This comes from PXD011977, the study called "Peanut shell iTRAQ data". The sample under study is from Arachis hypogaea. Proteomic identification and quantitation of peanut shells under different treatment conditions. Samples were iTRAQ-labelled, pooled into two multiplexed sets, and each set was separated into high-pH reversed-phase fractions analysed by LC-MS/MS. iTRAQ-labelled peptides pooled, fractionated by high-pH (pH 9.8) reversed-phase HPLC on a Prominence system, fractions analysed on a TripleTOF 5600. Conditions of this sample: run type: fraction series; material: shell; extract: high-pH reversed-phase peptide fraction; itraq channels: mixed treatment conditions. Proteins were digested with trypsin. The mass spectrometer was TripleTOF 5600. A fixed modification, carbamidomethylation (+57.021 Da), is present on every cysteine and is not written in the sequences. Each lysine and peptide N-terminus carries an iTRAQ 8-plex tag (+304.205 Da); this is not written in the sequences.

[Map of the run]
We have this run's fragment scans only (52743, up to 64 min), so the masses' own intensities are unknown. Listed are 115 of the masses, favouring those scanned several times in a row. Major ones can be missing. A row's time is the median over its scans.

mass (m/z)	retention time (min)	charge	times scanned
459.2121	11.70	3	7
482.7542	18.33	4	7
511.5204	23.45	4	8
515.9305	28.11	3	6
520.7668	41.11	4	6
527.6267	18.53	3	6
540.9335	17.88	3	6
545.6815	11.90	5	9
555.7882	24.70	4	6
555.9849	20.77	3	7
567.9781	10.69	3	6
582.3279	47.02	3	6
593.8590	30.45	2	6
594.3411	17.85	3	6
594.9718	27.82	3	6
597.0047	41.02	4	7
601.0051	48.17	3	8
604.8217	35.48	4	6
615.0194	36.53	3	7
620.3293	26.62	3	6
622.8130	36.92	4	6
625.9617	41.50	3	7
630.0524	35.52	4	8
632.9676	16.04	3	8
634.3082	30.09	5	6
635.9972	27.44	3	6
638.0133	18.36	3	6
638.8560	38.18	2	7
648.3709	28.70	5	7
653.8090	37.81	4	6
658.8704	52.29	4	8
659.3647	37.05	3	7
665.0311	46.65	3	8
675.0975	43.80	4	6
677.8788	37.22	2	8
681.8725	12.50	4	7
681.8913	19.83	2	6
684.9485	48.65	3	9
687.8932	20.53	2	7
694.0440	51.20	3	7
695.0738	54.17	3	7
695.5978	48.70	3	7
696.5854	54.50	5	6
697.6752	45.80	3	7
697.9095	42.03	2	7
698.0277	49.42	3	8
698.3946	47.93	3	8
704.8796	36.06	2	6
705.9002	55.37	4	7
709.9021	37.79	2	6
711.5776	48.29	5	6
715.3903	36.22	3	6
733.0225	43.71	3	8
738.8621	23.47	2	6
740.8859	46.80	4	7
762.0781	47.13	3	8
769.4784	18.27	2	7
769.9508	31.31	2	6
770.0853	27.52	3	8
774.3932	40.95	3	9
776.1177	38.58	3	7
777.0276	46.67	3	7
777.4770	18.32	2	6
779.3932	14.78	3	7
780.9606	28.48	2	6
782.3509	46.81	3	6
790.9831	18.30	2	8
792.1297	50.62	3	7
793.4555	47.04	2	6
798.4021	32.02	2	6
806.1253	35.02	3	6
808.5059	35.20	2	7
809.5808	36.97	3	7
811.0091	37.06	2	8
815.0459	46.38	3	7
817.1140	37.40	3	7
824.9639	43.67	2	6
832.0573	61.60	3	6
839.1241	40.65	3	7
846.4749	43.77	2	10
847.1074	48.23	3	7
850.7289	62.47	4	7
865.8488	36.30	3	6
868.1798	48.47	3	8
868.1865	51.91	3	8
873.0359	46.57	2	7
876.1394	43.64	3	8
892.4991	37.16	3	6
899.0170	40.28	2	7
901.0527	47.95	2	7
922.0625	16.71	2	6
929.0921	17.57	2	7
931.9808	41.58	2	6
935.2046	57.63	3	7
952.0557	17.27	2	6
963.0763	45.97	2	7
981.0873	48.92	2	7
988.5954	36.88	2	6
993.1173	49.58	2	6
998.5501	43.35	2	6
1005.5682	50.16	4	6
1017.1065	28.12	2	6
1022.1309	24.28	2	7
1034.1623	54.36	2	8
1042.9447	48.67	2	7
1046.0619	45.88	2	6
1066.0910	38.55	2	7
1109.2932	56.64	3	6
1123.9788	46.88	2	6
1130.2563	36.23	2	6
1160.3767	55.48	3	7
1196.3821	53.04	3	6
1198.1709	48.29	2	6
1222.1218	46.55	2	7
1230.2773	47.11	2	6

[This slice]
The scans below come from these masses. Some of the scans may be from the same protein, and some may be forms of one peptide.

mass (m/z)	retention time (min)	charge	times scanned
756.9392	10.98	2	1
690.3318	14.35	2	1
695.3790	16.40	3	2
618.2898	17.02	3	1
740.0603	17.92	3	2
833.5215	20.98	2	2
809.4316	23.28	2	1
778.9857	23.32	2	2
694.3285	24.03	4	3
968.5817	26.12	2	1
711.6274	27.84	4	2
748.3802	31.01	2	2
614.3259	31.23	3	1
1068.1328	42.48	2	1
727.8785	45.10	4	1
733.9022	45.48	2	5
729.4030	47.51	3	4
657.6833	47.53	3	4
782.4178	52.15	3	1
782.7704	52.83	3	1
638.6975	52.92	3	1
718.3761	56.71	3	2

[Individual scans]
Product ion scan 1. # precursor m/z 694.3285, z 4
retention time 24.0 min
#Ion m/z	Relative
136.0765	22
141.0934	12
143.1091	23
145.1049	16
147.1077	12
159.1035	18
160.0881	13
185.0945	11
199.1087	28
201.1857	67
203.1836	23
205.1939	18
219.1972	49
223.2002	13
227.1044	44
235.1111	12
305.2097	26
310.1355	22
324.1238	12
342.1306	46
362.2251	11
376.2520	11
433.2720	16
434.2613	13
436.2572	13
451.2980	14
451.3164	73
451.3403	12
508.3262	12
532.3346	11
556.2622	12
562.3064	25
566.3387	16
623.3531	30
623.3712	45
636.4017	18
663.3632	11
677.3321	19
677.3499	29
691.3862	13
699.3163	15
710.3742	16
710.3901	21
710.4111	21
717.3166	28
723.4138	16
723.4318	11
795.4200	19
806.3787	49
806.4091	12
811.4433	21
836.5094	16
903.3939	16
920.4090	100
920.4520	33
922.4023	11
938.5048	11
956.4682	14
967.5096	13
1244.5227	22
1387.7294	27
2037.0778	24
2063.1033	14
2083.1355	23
Putative peptide: GAEDENPEDFIDPETTSGDK, high, 99%
Annotation: b6 (920.41); y1 (451.32); b5 (806.38); y3 (623.37); whole tag (305.21); b3 (562.31); b9-NH3 (1244.52); y5 (811.44); y4 (710.39); b4 (677.33); b2 (433.27); y2 (566.34); b6-NH3 (903.39); b1 (362.23)

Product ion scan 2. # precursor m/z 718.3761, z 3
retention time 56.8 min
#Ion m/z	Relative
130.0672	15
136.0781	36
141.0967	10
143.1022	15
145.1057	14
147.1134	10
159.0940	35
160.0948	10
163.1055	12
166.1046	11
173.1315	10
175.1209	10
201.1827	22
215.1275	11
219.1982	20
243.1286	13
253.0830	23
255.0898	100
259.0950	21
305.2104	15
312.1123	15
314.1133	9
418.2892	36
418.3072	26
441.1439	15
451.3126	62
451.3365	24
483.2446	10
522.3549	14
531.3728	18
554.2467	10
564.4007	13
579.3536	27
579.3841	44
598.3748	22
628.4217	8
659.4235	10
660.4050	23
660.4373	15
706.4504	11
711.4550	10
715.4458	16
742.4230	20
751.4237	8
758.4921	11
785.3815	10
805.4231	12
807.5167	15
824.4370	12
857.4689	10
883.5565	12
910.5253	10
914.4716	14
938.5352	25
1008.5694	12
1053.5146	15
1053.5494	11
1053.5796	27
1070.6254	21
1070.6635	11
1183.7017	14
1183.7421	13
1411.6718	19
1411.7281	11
Putative peptide: ILEFMDWGDYGAK, high, 99%
Annotation: y1 (451.31); y3 (579.38); b1 (418.29); Y immonium (136.08); W immonium (159.09); b5 (938.54); b3 (660.41); y4 (742.42); b9 (1411.67); b2 (531.37); whole tag (305.21); y6 (914.47); y2 (522.35); b6 (1053.55); a5 (910.53); y5 (857.47)

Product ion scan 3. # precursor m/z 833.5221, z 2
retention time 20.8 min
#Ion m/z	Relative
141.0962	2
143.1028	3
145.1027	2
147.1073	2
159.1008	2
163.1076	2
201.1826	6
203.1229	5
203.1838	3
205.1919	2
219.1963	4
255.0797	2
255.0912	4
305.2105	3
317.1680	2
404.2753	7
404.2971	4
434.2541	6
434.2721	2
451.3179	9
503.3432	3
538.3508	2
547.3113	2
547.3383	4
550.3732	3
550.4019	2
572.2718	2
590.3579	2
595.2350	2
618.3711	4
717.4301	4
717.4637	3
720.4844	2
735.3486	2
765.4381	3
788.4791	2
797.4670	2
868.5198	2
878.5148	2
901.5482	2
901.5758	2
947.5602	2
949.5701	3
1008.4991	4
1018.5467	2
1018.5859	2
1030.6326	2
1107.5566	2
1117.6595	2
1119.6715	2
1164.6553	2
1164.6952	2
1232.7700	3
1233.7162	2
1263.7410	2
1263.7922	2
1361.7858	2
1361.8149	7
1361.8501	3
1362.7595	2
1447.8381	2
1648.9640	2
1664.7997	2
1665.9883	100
Putative peptide: ELAVAIEGQK, high, 99%
Annotation: prec (1665.99); y1 (451.32); b1 (434.25); b3 (618.37); b2 (547.34); y9 (1232.77); y4 (765.44); y6 (949.57); whole tag (305.21); y8 (1119.67); b6 (901.58); b5 (788.48); y7-H2O (1030.63); y5 (878.51)

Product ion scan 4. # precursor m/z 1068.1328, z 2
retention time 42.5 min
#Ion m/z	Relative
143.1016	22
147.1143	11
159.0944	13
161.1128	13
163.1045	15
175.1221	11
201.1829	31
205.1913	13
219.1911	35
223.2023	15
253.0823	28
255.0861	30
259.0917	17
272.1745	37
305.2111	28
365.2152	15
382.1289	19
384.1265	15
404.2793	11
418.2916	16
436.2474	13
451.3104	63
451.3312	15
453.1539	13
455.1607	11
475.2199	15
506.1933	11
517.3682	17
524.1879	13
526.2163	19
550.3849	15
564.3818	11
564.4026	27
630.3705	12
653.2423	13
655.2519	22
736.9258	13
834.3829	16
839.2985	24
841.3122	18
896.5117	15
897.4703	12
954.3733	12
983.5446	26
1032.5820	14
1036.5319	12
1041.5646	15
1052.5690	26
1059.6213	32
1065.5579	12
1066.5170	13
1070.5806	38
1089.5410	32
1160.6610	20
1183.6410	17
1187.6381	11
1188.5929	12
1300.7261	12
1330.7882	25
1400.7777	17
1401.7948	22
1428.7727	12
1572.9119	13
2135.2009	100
Putative peptide: IRDITQEVAAAVIK, high, 99%
Annotation: y1 (451.31); prec-NH3 2+ (1059.62); whole tag (305.21); y2 (564.40); b9 (1330.79); b10 (1401.79); b7 (1160.66); b1 (418.29); b11 2+ (736.93); b8 2+ (630.37)

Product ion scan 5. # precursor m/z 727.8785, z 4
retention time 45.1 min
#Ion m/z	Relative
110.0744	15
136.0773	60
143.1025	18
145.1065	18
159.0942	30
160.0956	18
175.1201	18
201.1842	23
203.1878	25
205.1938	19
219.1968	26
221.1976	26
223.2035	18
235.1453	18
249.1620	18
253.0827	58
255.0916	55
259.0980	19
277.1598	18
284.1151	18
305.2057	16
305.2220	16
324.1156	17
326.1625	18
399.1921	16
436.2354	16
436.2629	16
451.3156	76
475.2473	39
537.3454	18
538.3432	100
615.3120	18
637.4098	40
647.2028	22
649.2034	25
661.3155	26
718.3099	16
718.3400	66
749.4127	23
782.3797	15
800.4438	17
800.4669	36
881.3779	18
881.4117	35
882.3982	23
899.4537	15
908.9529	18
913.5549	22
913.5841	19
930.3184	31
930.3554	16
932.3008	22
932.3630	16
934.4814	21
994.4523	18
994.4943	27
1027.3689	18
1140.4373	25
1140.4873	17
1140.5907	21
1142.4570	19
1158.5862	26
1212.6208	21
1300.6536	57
Putative peptide: MVAAGAEHSAAITEDGVLYGWGWGR, fairly high, 90%
Annotation: y6 (718.34); Y immonium (136.08); b11 (1300.65); y4 (475.25); y7 (881.41); W immonium (159.09); y8 (994.49); y5 (661.32); b9 (1158.59); b7 (934.48); b9-H2O (1140.59); b10 2+ (615.31); y1 (175.12); b16-H2O 2+ (899.45)

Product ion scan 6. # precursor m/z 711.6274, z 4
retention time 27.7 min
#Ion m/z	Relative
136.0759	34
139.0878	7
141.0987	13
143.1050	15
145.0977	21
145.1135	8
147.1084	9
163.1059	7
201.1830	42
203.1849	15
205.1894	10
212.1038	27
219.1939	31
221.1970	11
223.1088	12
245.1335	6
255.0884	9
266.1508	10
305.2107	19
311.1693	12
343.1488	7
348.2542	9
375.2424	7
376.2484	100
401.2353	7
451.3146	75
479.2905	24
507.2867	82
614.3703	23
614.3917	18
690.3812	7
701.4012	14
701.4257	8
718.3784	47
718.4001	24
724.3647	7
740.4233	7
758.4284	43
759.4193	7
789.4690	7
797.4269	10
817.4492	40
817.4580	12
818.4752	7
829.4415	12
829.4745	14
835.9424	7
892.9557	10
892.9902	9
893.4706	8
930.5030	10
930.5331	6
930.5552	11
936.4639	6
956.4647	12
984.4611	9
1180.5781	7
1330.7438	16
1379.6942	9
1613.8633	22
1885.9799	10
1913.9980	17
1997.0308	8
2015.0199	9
Putative peptide: AMPNVLMLRPADGNETAGSYK, high, 99%
Annotation: b1 (376.25); b2 (507.29); y1 (451.31); b4 (718.38); y4 (758.43); Y immonium (136.08); PN internal (212.10); a2 (479.29); b12 (1613.86); whole tag (305.21); y2 (614.39); b15 (1914.00); b9 (1330.74); y5 (829.47); PNV internal (311.17); b5 (817.46); a15 (1885.98); y6 (930.50); a1 (348.25); b14 2+ (892.99); b16 (2015.02); b16-H2O (1997.03); y3 (701.43); b13 2+ (835.94); y4-H2O (740.42); b6 (930.53)

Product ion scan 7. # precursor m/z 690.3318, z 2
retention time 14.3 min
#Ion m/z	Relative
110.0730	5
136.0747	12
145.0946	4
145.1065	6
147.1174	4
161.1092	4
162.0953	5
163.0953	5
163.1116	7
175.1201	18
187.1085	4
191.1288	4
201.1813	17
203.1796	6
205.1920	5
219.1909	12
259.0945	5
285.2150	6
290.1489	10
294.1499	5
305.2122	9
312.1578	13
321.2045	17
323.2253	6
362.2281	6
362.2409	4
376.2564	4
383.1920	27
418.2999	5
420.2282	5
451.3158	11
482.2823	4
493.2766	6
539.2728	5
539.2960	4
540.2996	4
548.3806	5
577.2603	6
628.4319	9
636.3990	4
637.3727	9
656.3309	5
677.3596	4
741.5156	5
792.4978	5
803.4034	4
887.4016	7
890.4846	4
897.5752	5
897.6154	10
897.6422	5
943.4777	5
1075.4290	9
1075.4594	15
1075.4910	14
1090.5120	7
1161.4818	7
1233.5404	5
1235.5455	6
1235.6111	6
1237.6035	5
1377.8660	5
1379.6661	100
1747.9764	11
Putative peptide: GMYFSAEDR, high, 99%
Annotation: prec (1379.67); y1 (175.12); Y immonium (136.07); y2 (290.15); whole tag (305.21); y7 (887.40); b7 (1090.51); y5 (577.26); b2 (493.28); b1 (362.23); b3 (656.33); b6-H2O (943.48); b4 (803.40)

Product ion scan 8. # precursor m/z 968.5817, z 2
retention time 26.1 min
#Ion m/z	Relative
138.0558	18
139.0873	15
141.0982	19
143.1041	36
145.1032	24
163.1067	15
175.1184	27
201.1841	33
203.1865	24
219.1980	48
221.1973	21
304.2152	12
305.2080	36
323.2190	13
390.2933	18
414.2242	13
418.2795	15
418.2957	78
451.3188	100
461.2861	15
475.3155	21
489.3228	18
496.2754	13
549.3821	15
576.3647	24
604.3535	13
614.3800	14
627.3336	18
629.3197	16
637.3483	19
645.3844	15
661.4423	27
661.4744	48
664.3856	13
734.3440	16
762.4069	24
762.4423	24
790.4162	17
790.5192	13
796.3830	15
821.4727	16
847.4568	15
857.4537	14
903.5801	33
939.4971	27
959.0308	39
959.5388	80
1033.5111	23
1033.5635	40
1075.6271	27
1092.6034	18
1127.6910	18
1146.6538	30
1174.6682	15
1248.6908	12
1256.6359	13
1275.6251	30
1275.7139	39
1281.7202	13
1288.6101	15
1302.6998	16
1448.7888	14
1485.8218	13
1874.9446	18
Putative peptide: IASGEVGDLEPLK, low, 40%
Annotation: y1 (451.32); b1 (418.30); b8 (1033.56); y5 (903.58); y3 (661.44); y7 (1075.63); b3 (576.36); b5 (762.44); b12 (1485.82)

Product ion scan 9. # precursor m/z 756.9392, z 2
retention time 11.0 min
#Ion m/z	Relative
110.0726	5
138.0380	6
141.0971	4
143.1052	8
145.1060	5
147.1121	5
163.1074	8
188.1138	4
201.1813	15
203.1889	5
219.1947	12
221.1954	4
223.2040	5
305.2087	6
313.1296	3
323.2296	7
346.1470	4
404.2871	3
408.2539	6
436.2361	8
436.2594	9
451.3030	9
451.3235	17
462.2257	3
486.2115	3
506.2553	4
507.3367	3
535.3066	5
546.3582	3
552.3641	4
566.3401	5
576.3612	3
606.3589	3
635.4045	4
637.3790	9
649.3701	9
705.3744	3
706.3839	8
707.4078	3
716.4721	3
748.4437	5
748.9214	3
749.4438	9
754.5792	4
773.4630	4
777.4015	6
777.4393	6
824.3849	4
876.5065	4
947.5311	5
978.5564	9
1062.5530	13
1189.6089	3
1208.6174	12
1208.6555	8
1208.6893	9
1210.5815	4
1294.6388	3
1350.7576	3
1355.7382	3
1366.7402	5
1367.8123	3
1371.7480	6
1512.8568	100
Putative peptide: MVNQVADK, fairly high, 95%
Annotation: y1 (451.32); b7 (1062.55); b1 (436.26); y6 (978.56); y3 (637.38); b3 (649.37); a1 (408.25); y2 (566.34); b6 (947.53); b5 (876.51); a2 (507.34)

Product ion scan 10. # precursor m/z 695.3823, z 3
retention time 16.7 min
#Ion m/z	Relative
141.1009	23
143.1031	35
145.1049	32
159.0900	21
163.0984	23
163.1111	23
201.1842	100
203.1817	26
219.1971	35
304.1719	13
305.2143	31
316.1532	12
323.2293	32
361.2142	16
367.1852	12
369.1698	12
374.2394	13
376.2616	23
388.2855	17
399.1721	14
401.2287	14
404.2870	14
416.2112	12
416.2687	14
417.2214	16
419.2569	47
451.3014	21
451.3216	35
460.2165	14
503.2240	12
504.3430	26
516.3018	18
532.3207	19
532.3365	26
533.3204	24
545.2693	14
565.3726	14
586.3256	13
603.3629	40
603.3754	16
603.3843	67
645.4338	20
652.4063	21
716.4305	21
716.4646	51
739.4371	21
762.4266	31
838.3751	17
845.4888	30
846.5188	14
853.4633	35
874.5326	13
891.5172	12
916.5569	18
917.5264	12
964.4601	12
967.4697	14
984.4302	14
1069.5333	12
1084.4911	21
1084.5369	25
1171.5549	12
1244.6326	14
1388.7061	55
Putative peptide: NLAIEAVSEGGSSNK, high, 99%
Annotation: b4 (716.46); b1 (419.26); y6 (853.46); y1 (451.32); whole tag (305.21); b5 (845.49); a2 (504.34); b2 (532.34); y4 (739.44); b6 (916.56); b3 (603.38); y4-H2O 2+ (361.21); y8 (1069.53); VSE internal (316.15)

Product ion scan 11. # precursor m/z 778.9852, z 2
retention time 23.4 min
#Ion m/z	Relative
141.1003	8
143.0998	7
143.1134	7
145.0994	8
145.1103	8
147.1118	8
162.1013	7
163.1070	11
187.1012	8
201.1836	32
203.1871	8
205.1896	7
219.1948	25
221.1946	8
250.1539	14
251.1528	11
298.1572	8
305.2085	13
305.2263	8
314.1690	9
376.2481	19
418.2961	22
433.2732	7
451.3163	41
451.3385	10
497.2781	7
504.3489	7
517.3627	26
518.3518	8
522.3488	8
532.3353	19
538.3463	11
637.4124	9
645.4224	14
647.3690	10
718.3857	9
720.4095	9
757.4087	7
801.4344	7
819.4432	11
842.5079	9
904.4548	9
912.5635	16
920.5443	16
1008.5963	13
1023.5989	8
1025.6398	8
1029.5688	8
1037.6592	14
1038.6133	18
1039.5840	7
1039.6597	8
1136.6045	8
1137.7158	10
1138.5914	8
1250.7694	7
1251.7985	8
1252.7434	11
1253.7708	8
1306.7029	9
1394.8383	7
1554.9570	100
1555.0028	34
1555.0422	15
Putative peptide: AGVIFQVSK, high, 99%
Annotation: y1 (451.32); b1 (376.25); b3 (532.34); b6 (920.54); b4 (645.42); y6-NH3 (1008.60); y2 (538.35); y3 (637.41); y6 (1025.64); b2 (433.27); a3 (504.35)

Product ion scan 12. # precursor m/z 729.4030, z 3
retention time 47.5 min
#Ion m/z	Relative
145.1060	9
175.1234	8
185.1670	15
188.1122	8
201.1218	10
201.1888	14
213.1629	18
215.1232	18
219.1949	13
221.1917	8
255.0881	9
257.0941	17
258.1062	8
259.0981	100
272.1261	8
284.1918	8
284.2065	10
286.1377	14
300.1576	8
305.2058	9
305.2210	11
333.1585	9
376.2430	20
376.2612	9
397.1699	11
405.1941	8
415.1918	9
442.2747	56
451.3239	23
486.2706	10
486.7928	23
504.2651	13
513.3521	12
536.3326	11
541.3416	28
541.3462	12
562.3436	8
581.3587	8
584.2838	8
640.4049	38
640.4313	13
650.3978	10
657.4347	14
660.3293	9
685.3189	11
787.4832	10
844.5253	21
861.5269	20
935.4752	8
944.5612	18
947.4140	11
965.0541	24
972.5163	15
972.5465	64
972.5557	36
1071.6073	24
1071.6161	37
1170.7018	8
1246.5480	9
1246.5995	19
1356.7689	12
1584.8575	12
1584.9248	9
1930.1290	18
Putative peptide: unknown

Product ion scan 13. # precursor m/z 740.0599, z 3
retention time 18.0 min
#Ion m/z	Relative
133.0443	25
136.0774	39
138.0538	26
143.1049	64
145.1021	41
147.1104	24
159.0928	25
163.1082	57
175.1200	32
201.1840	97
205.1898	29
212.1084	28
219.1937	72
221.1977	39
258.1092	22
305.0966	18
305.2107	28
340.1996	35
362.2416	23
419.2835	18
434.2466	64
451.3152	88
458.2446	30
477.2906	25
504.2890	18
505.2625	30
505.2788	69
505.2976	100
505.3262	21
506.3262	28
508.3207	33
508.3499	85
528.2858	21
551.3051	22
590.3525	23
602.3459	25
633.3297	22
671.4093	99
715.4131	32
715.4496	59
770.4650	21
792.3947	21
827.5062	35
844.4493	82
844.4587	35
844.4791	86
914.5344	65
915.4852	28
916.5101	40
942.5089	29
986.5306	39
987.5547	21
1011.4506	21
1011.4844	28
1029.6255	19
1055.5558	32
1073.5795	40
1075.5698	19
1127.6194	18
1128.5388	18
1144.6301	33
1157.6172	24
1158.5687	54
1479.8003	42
Putative peptide: EAPLEAASACSGVYGK, high, 99%
Annotation: b2 (505.30); y3 (671.41); y1 (451.32); b5 (844.48); y2 (508.35); y6 (914.53); b1 (434.25); b8 (1073.58); Y immonium (136.08); b7 (986.53); y5 (827.51); b9 (1144.63); b8-H2O (1055.56); C(cam) immonium (133.04); b3 (602.35); a2 (477.29); y4 (770.47)

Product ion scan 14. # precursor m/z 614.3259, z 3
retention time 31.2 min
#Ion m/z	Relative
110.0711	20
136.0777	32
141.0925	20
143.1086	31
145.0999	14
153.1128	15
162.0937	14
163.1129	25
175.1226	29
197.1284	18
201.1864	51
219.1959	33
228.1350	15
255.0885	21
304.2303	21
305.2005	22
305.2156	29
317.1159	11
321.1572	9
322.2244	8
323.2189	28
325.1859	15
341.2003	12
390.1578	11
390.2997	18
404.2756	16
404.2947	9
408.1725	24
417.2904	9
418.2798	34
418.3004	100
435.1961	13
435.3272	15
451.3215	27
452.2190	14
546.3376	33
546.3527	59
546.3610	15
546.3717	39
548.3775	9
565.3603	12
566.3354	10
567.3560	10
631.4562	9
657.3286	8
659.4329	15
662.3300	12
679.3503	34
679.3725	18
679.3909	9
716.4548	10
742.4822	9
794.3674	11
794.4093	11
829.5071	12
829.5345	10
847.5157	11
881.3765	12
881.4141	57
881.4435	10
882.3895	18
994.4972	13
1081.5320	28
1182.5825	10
Putative peptide: LQLTSISDNLNYR, high, 99%
Annotation: b1 (418.30); b2 (546.35); y7 (881.41); y5 (679.35); Y immonium (136.08); y9 (1081.53); a1 (390.30); b3 (659.43); y3 (452.22); y8 (994.50); y3-NH3 (435.20); b5-H2O (829.51); y5-NH3 (662.33); y6 (794.37); b5 (847.52); y10 (1182.58); b4-H2O (742.48); y2-NH3 (321.16); a3 (631.46)

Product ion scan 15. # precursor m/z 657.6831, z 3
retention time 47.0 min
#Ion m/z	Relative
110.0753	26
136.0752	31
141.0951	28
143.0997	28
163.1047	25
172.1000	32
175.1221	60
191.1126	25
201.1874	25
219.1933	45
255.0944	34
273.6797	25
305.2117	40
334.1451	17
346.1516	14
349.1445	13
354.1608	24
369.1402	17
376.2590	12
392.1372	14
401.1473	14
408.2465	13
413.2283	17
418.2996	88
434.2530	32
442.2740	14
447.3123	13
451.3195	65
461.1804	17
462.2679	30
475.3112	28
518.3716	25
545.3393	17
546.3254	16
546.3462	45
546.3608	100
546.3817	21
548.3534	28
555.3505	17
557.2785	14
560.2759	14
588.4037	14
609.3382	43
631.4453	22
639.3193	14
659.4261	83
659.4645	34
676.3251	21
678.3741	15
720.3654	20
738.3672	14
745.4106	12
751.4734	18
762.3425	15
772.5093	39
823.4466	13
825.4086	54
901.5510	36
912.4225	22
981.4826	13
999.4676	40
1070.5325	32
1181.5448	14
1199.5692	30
Putative peptide: LQLLEASSSEFSVTR, high, 99%
Annotation: b2 (546.36); b1 (418.30); y1 (175.12); y7 (825.41); y5 (609.34); whole tag (305.21); y9 (999.47); b4 (772.51); b5 (901.55); y10 (1070.53); y11 (1199.57); y4 (462.27); a3 (631.45); y6-H2O (720.37); y6 (738.37); y11-H2O (1181.54); y9-H2O (981.48)

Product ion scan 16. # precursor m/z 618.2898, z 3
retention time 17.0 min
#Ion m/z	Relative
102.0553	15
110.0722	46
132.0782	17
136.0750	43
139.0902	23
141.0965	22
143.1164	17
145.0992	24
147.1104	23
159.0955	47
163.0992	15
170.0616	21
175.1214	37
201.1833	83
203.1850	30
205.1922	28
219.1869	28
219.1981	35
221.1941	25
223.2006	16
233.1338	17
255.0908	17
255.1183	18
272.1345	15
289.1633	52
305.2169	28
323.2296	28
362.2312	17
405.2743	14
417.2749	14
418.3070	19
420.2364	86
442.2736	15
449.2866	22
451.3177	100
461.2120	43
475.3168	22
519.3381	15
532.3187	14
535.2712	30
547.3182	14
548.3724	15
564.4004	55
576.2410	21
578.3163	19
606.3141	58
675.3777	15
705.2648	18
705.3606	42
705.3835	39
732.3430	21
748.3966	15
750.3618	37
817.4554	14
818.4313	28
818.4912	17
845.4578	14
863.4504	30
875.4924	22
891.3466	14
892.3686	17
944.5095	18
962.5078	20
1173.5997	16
Putative peptide: N(deam)DNTLVWEDGDNR, high, 99%
Annotation: b1 (420.24); y2 (289.16); W immonium (159.10); y4 (461.21); b4 (750.36); y1 (175.12); b5 (863.45); b2 (535.27); whole tag (305.22); b4-H2O (732.34); y5 (576.24); b6 (962.51); b6-H2O (944.51); E immonium (102.06); y2-NH3 (272.13); y7 (891.35)

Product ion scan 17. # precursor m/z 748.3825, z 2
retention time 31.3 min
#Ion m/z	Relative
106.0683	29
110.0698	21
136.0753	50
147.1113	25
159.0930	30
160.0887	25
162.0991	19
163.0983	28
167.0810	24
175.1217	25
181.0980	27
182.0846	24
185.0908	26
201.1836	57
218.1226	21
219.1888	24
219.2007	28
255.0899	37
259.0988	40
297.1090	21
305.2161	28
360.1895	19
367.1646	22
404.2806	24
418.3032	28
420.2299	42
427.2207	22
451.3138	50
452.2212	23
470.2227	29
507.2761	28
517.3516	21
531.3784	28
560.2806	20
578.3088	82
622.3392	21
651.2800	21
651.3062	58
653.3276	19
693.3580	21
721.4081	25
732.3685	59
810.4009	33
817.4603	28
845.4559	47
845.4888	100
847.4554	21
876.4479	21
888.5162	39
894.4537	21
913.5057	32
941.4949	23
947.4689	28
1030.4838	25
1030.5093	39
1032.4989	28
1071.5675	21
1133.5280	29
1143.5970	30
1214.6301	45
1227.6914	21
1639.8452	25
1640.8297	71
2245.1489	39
Putative peptide: DSAPGLPSIGDY, high, 99%
Annotation: b3 (578.31); b5 (732.37); y6 (651.31); Y immonium (136.08); b6 (845.46); whole tag (305.22); b2 (507.28); y1 (182.08); y2 (297.11)

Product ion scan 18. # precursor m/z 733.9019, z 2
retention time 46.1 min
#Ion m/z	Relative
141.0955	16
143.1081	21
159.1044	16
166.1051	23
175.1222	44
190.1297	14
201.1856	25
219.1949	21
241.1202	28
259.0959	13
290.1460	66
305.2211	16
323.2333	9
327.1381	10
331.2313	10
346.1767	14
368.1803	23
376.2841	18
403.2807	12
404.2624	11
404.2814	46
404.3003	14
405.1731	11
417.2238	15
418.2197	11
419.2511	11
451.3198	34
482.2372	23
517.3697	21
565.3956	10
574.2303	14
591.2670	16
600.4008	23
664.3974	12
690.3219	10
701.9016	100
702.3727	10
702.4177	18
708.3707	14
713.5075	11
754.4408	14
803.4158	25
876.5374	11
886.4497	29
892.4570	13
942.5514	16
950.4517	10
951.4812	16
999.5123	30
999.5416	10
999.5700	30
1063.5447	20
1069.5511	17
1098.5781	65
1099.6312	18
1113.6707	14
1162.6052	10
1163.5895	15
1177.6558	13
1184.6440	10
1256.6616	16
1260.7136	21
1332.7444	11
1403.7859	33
Putative peptide: VLM(ox)LVWDDR, high, 99%
Annotation: prec-CH4SO 2+ (701.90); y2 (290.15); b1 (404.28); y1 (175.12); y6 (803.42); b3-CH4SO (600.40); b2 (517.37); y8 (1063.54); a1 (376.28); y4-NH3 (574.23); b7 (1177.66); b3 (664.40); y3 (405.17); b5 (876.54); y5 (690.32); y7 (950.45)

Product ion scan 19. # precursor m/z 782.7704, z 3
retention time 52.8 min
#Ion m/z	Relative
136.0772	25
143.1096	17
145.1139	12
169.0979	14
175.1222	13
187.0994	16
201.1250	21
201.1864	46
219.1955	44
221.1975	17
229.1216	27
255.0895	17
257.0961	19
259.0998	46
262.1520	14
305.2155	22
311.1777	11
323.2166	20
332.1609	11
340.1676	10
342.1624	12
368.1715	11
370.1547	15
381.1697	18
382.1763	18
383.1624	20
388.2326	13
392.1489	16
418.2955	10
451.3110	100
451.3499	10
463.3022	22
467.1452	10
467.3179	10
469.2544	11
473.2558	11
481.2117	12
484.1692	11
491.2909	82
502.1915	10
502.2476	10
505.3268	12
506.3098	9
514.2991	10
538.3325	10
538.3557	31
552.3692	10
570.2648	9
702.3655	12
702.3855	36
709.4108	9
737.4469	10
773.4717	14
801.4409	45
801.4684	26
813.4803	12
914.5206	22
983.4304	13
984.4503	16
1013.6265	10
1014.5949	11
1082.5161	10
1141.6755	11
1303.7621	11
Putative peptide: WPNVIVQFEDFQSK selected as M+1, high, 99%
Annotation: y1 (451.31); b1 (491.29); b3 (702.39); y2 (538.36); b4 (801.47); whole tag (305.22); a1 (463.30); FED internal (392.15); y4 (813.48); b7 (1141.68); b6 (1013.63)

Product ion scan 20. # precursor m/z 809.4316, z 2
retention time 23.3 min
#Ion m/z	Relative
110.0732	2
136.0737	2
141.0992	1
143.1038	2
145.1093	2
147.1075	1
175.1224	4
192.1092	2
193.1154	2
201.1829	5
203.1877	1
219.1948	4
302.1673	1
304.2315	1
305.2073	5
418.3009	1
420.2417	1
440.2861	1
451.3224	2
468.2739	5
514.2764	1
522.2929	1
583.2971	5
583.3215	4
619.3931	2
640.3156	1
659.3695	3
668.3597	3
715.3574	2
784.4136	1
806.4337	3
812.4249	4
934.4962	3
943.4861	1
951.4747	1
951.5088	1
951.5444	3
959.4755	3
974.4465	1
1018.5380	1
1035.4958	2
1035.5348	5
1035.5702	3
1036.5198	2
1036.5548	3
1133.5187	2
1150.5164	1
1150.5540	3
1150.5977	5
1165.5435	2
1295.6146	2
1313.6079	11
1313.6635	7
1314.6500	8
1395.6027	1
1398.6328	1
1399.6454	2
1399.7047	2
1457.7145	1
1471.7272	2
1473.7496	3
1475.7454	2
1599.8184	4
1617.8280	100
Putative peptide: YDTQFHSLFR, high, 99%
Annotation: prec (1617.83); b2 (583.30); y8 (1035.53); b1 (468.27); y1 (175.12); b4 (812.42); y5 (659.37); y9 (1150.55); y7 (934.50); b5 (959.48); y6 (806.43); H immonium (110.07); b7-H2O (1165.54); Y immonium (136.07); y9-NH3 (1133.52); a1 (440.29); b8-NH3 2+ (640.32); a4 (784.41)

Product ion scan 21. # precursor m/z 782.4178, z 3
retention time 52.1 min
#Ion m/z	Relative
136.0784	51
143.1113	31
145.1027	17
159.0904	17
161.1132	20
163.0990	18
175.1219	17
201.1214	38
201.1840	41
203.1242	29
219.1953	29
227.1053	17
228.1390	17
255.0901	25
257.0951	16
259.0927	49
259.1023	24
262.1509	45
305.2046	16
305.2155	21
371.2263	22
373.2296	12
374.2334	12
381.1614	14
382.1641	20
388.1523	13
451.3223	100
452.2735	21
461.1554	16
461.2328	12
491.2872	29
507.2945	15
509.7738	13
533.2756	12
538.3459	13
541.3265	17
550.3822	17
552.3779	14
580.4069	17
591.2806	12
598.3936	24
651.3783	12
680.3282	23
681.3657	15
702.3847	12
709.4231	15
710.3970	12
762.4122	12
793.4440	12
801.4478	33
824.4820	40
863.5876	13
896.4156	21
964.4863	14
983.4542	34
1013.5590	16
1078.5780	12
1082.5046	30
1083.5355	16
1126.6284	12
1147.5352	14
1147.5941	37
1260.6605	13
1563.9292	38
Putative peptide: WPNVIVQFEDFQSK, fairly high, 90%
Annotation: b4 (801.45); b1 (491.29); W immonium (159.09); y2 (538.35); b3 (702.38)

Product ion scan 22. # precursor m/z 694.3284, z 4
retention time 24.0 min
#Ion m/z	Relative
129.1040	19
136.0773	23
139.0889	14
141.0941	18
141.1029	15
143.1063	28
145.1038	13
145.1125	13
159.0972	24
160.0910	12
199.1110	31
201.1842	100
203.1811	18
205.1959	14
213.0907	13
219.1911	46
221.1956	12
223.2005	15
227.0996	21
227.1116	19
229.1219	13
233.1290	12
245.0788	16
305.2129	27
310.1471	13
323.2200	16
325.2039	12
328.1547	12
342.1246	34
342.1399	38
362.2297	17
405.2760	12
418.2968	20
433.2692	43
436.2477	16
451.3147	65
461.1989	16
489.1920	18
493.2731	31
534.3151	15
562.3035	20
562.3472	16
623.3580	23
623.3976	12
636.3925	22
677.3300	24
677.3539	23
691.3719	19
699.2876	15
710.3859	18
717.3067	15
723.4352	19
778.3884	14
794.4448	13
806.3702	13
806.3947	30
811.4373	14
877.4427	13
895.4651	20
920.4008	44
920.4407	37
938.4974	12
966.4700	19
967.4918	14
The same precursor as scan 1 and at about the same time. The peaks in common include scan 1's b2, b3, b4, b5, y1, y3, y4 and y5.
Putative peptide: GAEDENPEDFIDPETTSGDK, high, 99%
Annotation: y1 (451.31); b2 (433.27); b6 (920.44); PED internal (342.12); b5 (806.39); b4 (677.33); y3 (623.36); b3 (562.30); y6-NH3 (895.47); y4 (710.39); PEDF internal (489.19); b1 (362.23); a3 (534.32); y5 (811.44); a2 (405.28)

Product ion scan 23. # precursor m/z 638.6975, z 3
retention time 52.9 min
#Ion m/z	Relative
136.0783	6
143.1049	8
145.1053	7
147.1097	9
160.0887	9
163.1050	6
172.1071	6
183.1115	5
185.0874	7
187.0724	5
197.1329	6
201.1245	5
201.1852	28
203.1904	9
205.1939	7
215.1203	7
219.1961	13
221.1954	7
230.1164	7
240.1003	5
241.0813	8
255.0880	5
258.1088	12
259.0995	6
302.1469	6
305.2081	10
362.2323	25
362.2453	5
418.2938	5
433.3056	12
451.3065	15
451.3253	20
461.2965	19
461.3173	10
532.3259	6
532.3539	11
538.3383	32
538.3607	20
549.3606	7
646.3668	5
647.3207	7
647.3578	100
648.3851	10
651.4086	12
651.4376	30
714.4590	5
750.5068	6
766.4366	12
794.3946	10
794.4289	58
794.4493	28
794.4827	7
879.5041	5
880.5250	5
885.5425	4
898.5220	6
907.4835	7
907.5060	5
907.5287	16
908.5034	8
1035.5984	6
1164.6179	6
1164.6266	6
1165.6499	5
Putative peptide: GVADFLQEVISK, high, 99%
Annotation: b4 (647.36); b5 (794.43); y3 (651.44); b1 (362.23); y2 (538.36); y1 (451.33); b2 (461.30); b6 (907.53); a2 (433.31); QE internal (258.11); a5 (766.44); y4 (750.51); b8 (1164.62); IS-H2O internal (183.11); AD internal (187.07); IS internal (201.12); QE-H2O internal (240.10)

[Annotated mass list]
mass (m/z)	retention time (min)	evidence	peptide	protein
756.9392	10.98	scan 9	MVNQVADK	plda2
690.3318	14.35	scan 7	GMYFSAEDR	Malic enzyme (A0A445EIS2)
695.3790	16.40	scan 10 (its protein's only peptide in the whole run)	NLAIEAVSEGGSSNK	Uncharacterized protein (A0A445DCD9) (rests on one peptide)
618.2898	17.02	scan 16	N(deam)DNTLVWEDGDNR	CBM20 domain-containing protein (A0A444XTP1)
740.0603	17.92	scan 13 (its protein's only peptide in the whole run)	EAPLEAASACSGVYGK	Protein EXORDIUM (A0A445C9I2) (rests on one peptide)
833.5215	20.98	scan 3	ELAVAIEGQK	Valine--tRNA ligase, mitochondrial (A0A445B1V1)
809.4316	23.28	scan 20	YDTQFHSLFR	plda2
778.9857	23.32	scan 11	AGVIFQVSK	CBM20 domain-containing protein (A0A444XTP1)
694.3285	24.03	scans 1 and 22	GAEDENPEDFIDPETTSGDK	Valine--tRNA ligase, mitochondrial (A0A445B1V1)
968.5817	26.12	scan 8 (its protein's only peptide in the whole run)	IASGEVGDLEPLK (only a guess)	Alpha/beta hydrolase fold-3 domain-containing protein (A0A445CZK4), if the peptide is right (rests on one peptide)
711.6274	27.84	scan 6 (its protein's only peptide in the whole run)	AMPNVLMLRPADGNETAGSYK	transketolase (A0A445EA33) (rests on one peptide)
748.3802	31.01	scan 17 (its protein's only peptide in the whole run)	DSAPGLPSIGDY	Auxin response factor (A0A445AF69) (rests on one peptide)
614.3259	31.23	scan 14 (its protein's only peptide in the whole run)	LQLTSISDNLNYR	Exosome complex exonuclease RRP44 homolog A (A0A444WWE1) (rests on one peptide)
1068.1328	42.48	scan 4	IRDITQEVAAAVIK	Malic enzyme (A0A445EIS2)
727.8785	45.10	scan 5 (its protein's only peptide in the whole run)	MVAAGAEHSAAITEDGVLYGWGWGR	RCC1-like domain-containing protein (A0A444ZXX3) (rests on one peptide)
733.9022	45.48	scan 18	VLM(ox)LVWDDR	plda2
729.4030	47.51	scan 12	unlabelled	-
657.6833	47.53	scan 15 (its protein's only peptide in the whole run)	LQLLEASSSEFSVTR	Lon protease homolog, mitochondrial (A0A444XK44) (rests on one peptide)
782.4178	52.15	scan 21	WPNVIVQFEDFQSK	Malic enzyme (A0A445EIS2)
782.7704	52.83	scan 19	WPNVIVQFEDFQSK selected as M+1	Malic enzyme (A0A445EIS2)
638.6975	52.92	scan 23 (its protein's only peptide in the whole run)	GVADFLQEVISK	ABC transporter domain-containing protein (A0A445AZ12) (rests on one peptide)
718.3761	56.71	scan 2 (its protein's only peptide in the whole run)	ILEFMDWGDYGAK	adenylate kinase (A0A445A3I9) (rests on one peptide)

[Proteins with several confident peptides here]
- Scans 1, 3 and 22: 2 peptides of Valine--tRNA ligase, mitochondrial (Ahy_A10g047195, A0A445B1V1). These scans cover residues 63-82 and 684-693 of its 1047 residues.
- Scans 4, 7, 19 and 21: 3 peptides of Malic enzyme (Ahy_A02g010012, A0A445EIS2). These scans cover residues 162-170, 276-289 and 561-574 of its 622 residues.
- Scans 9, 18 and 20: 3 peptides of Phospholipase D (plda2, Q2HWT8). These scans cover residues 266-274, 364-373 and 739-746 of its 807 residues.
- Scans 11 and 16: 2 peptides of CBM20 domain-containing protein (Ahy_B09g099418, A0A444XTP1). These scans cover residues 145-157 and 684-692 of its 1222 residues.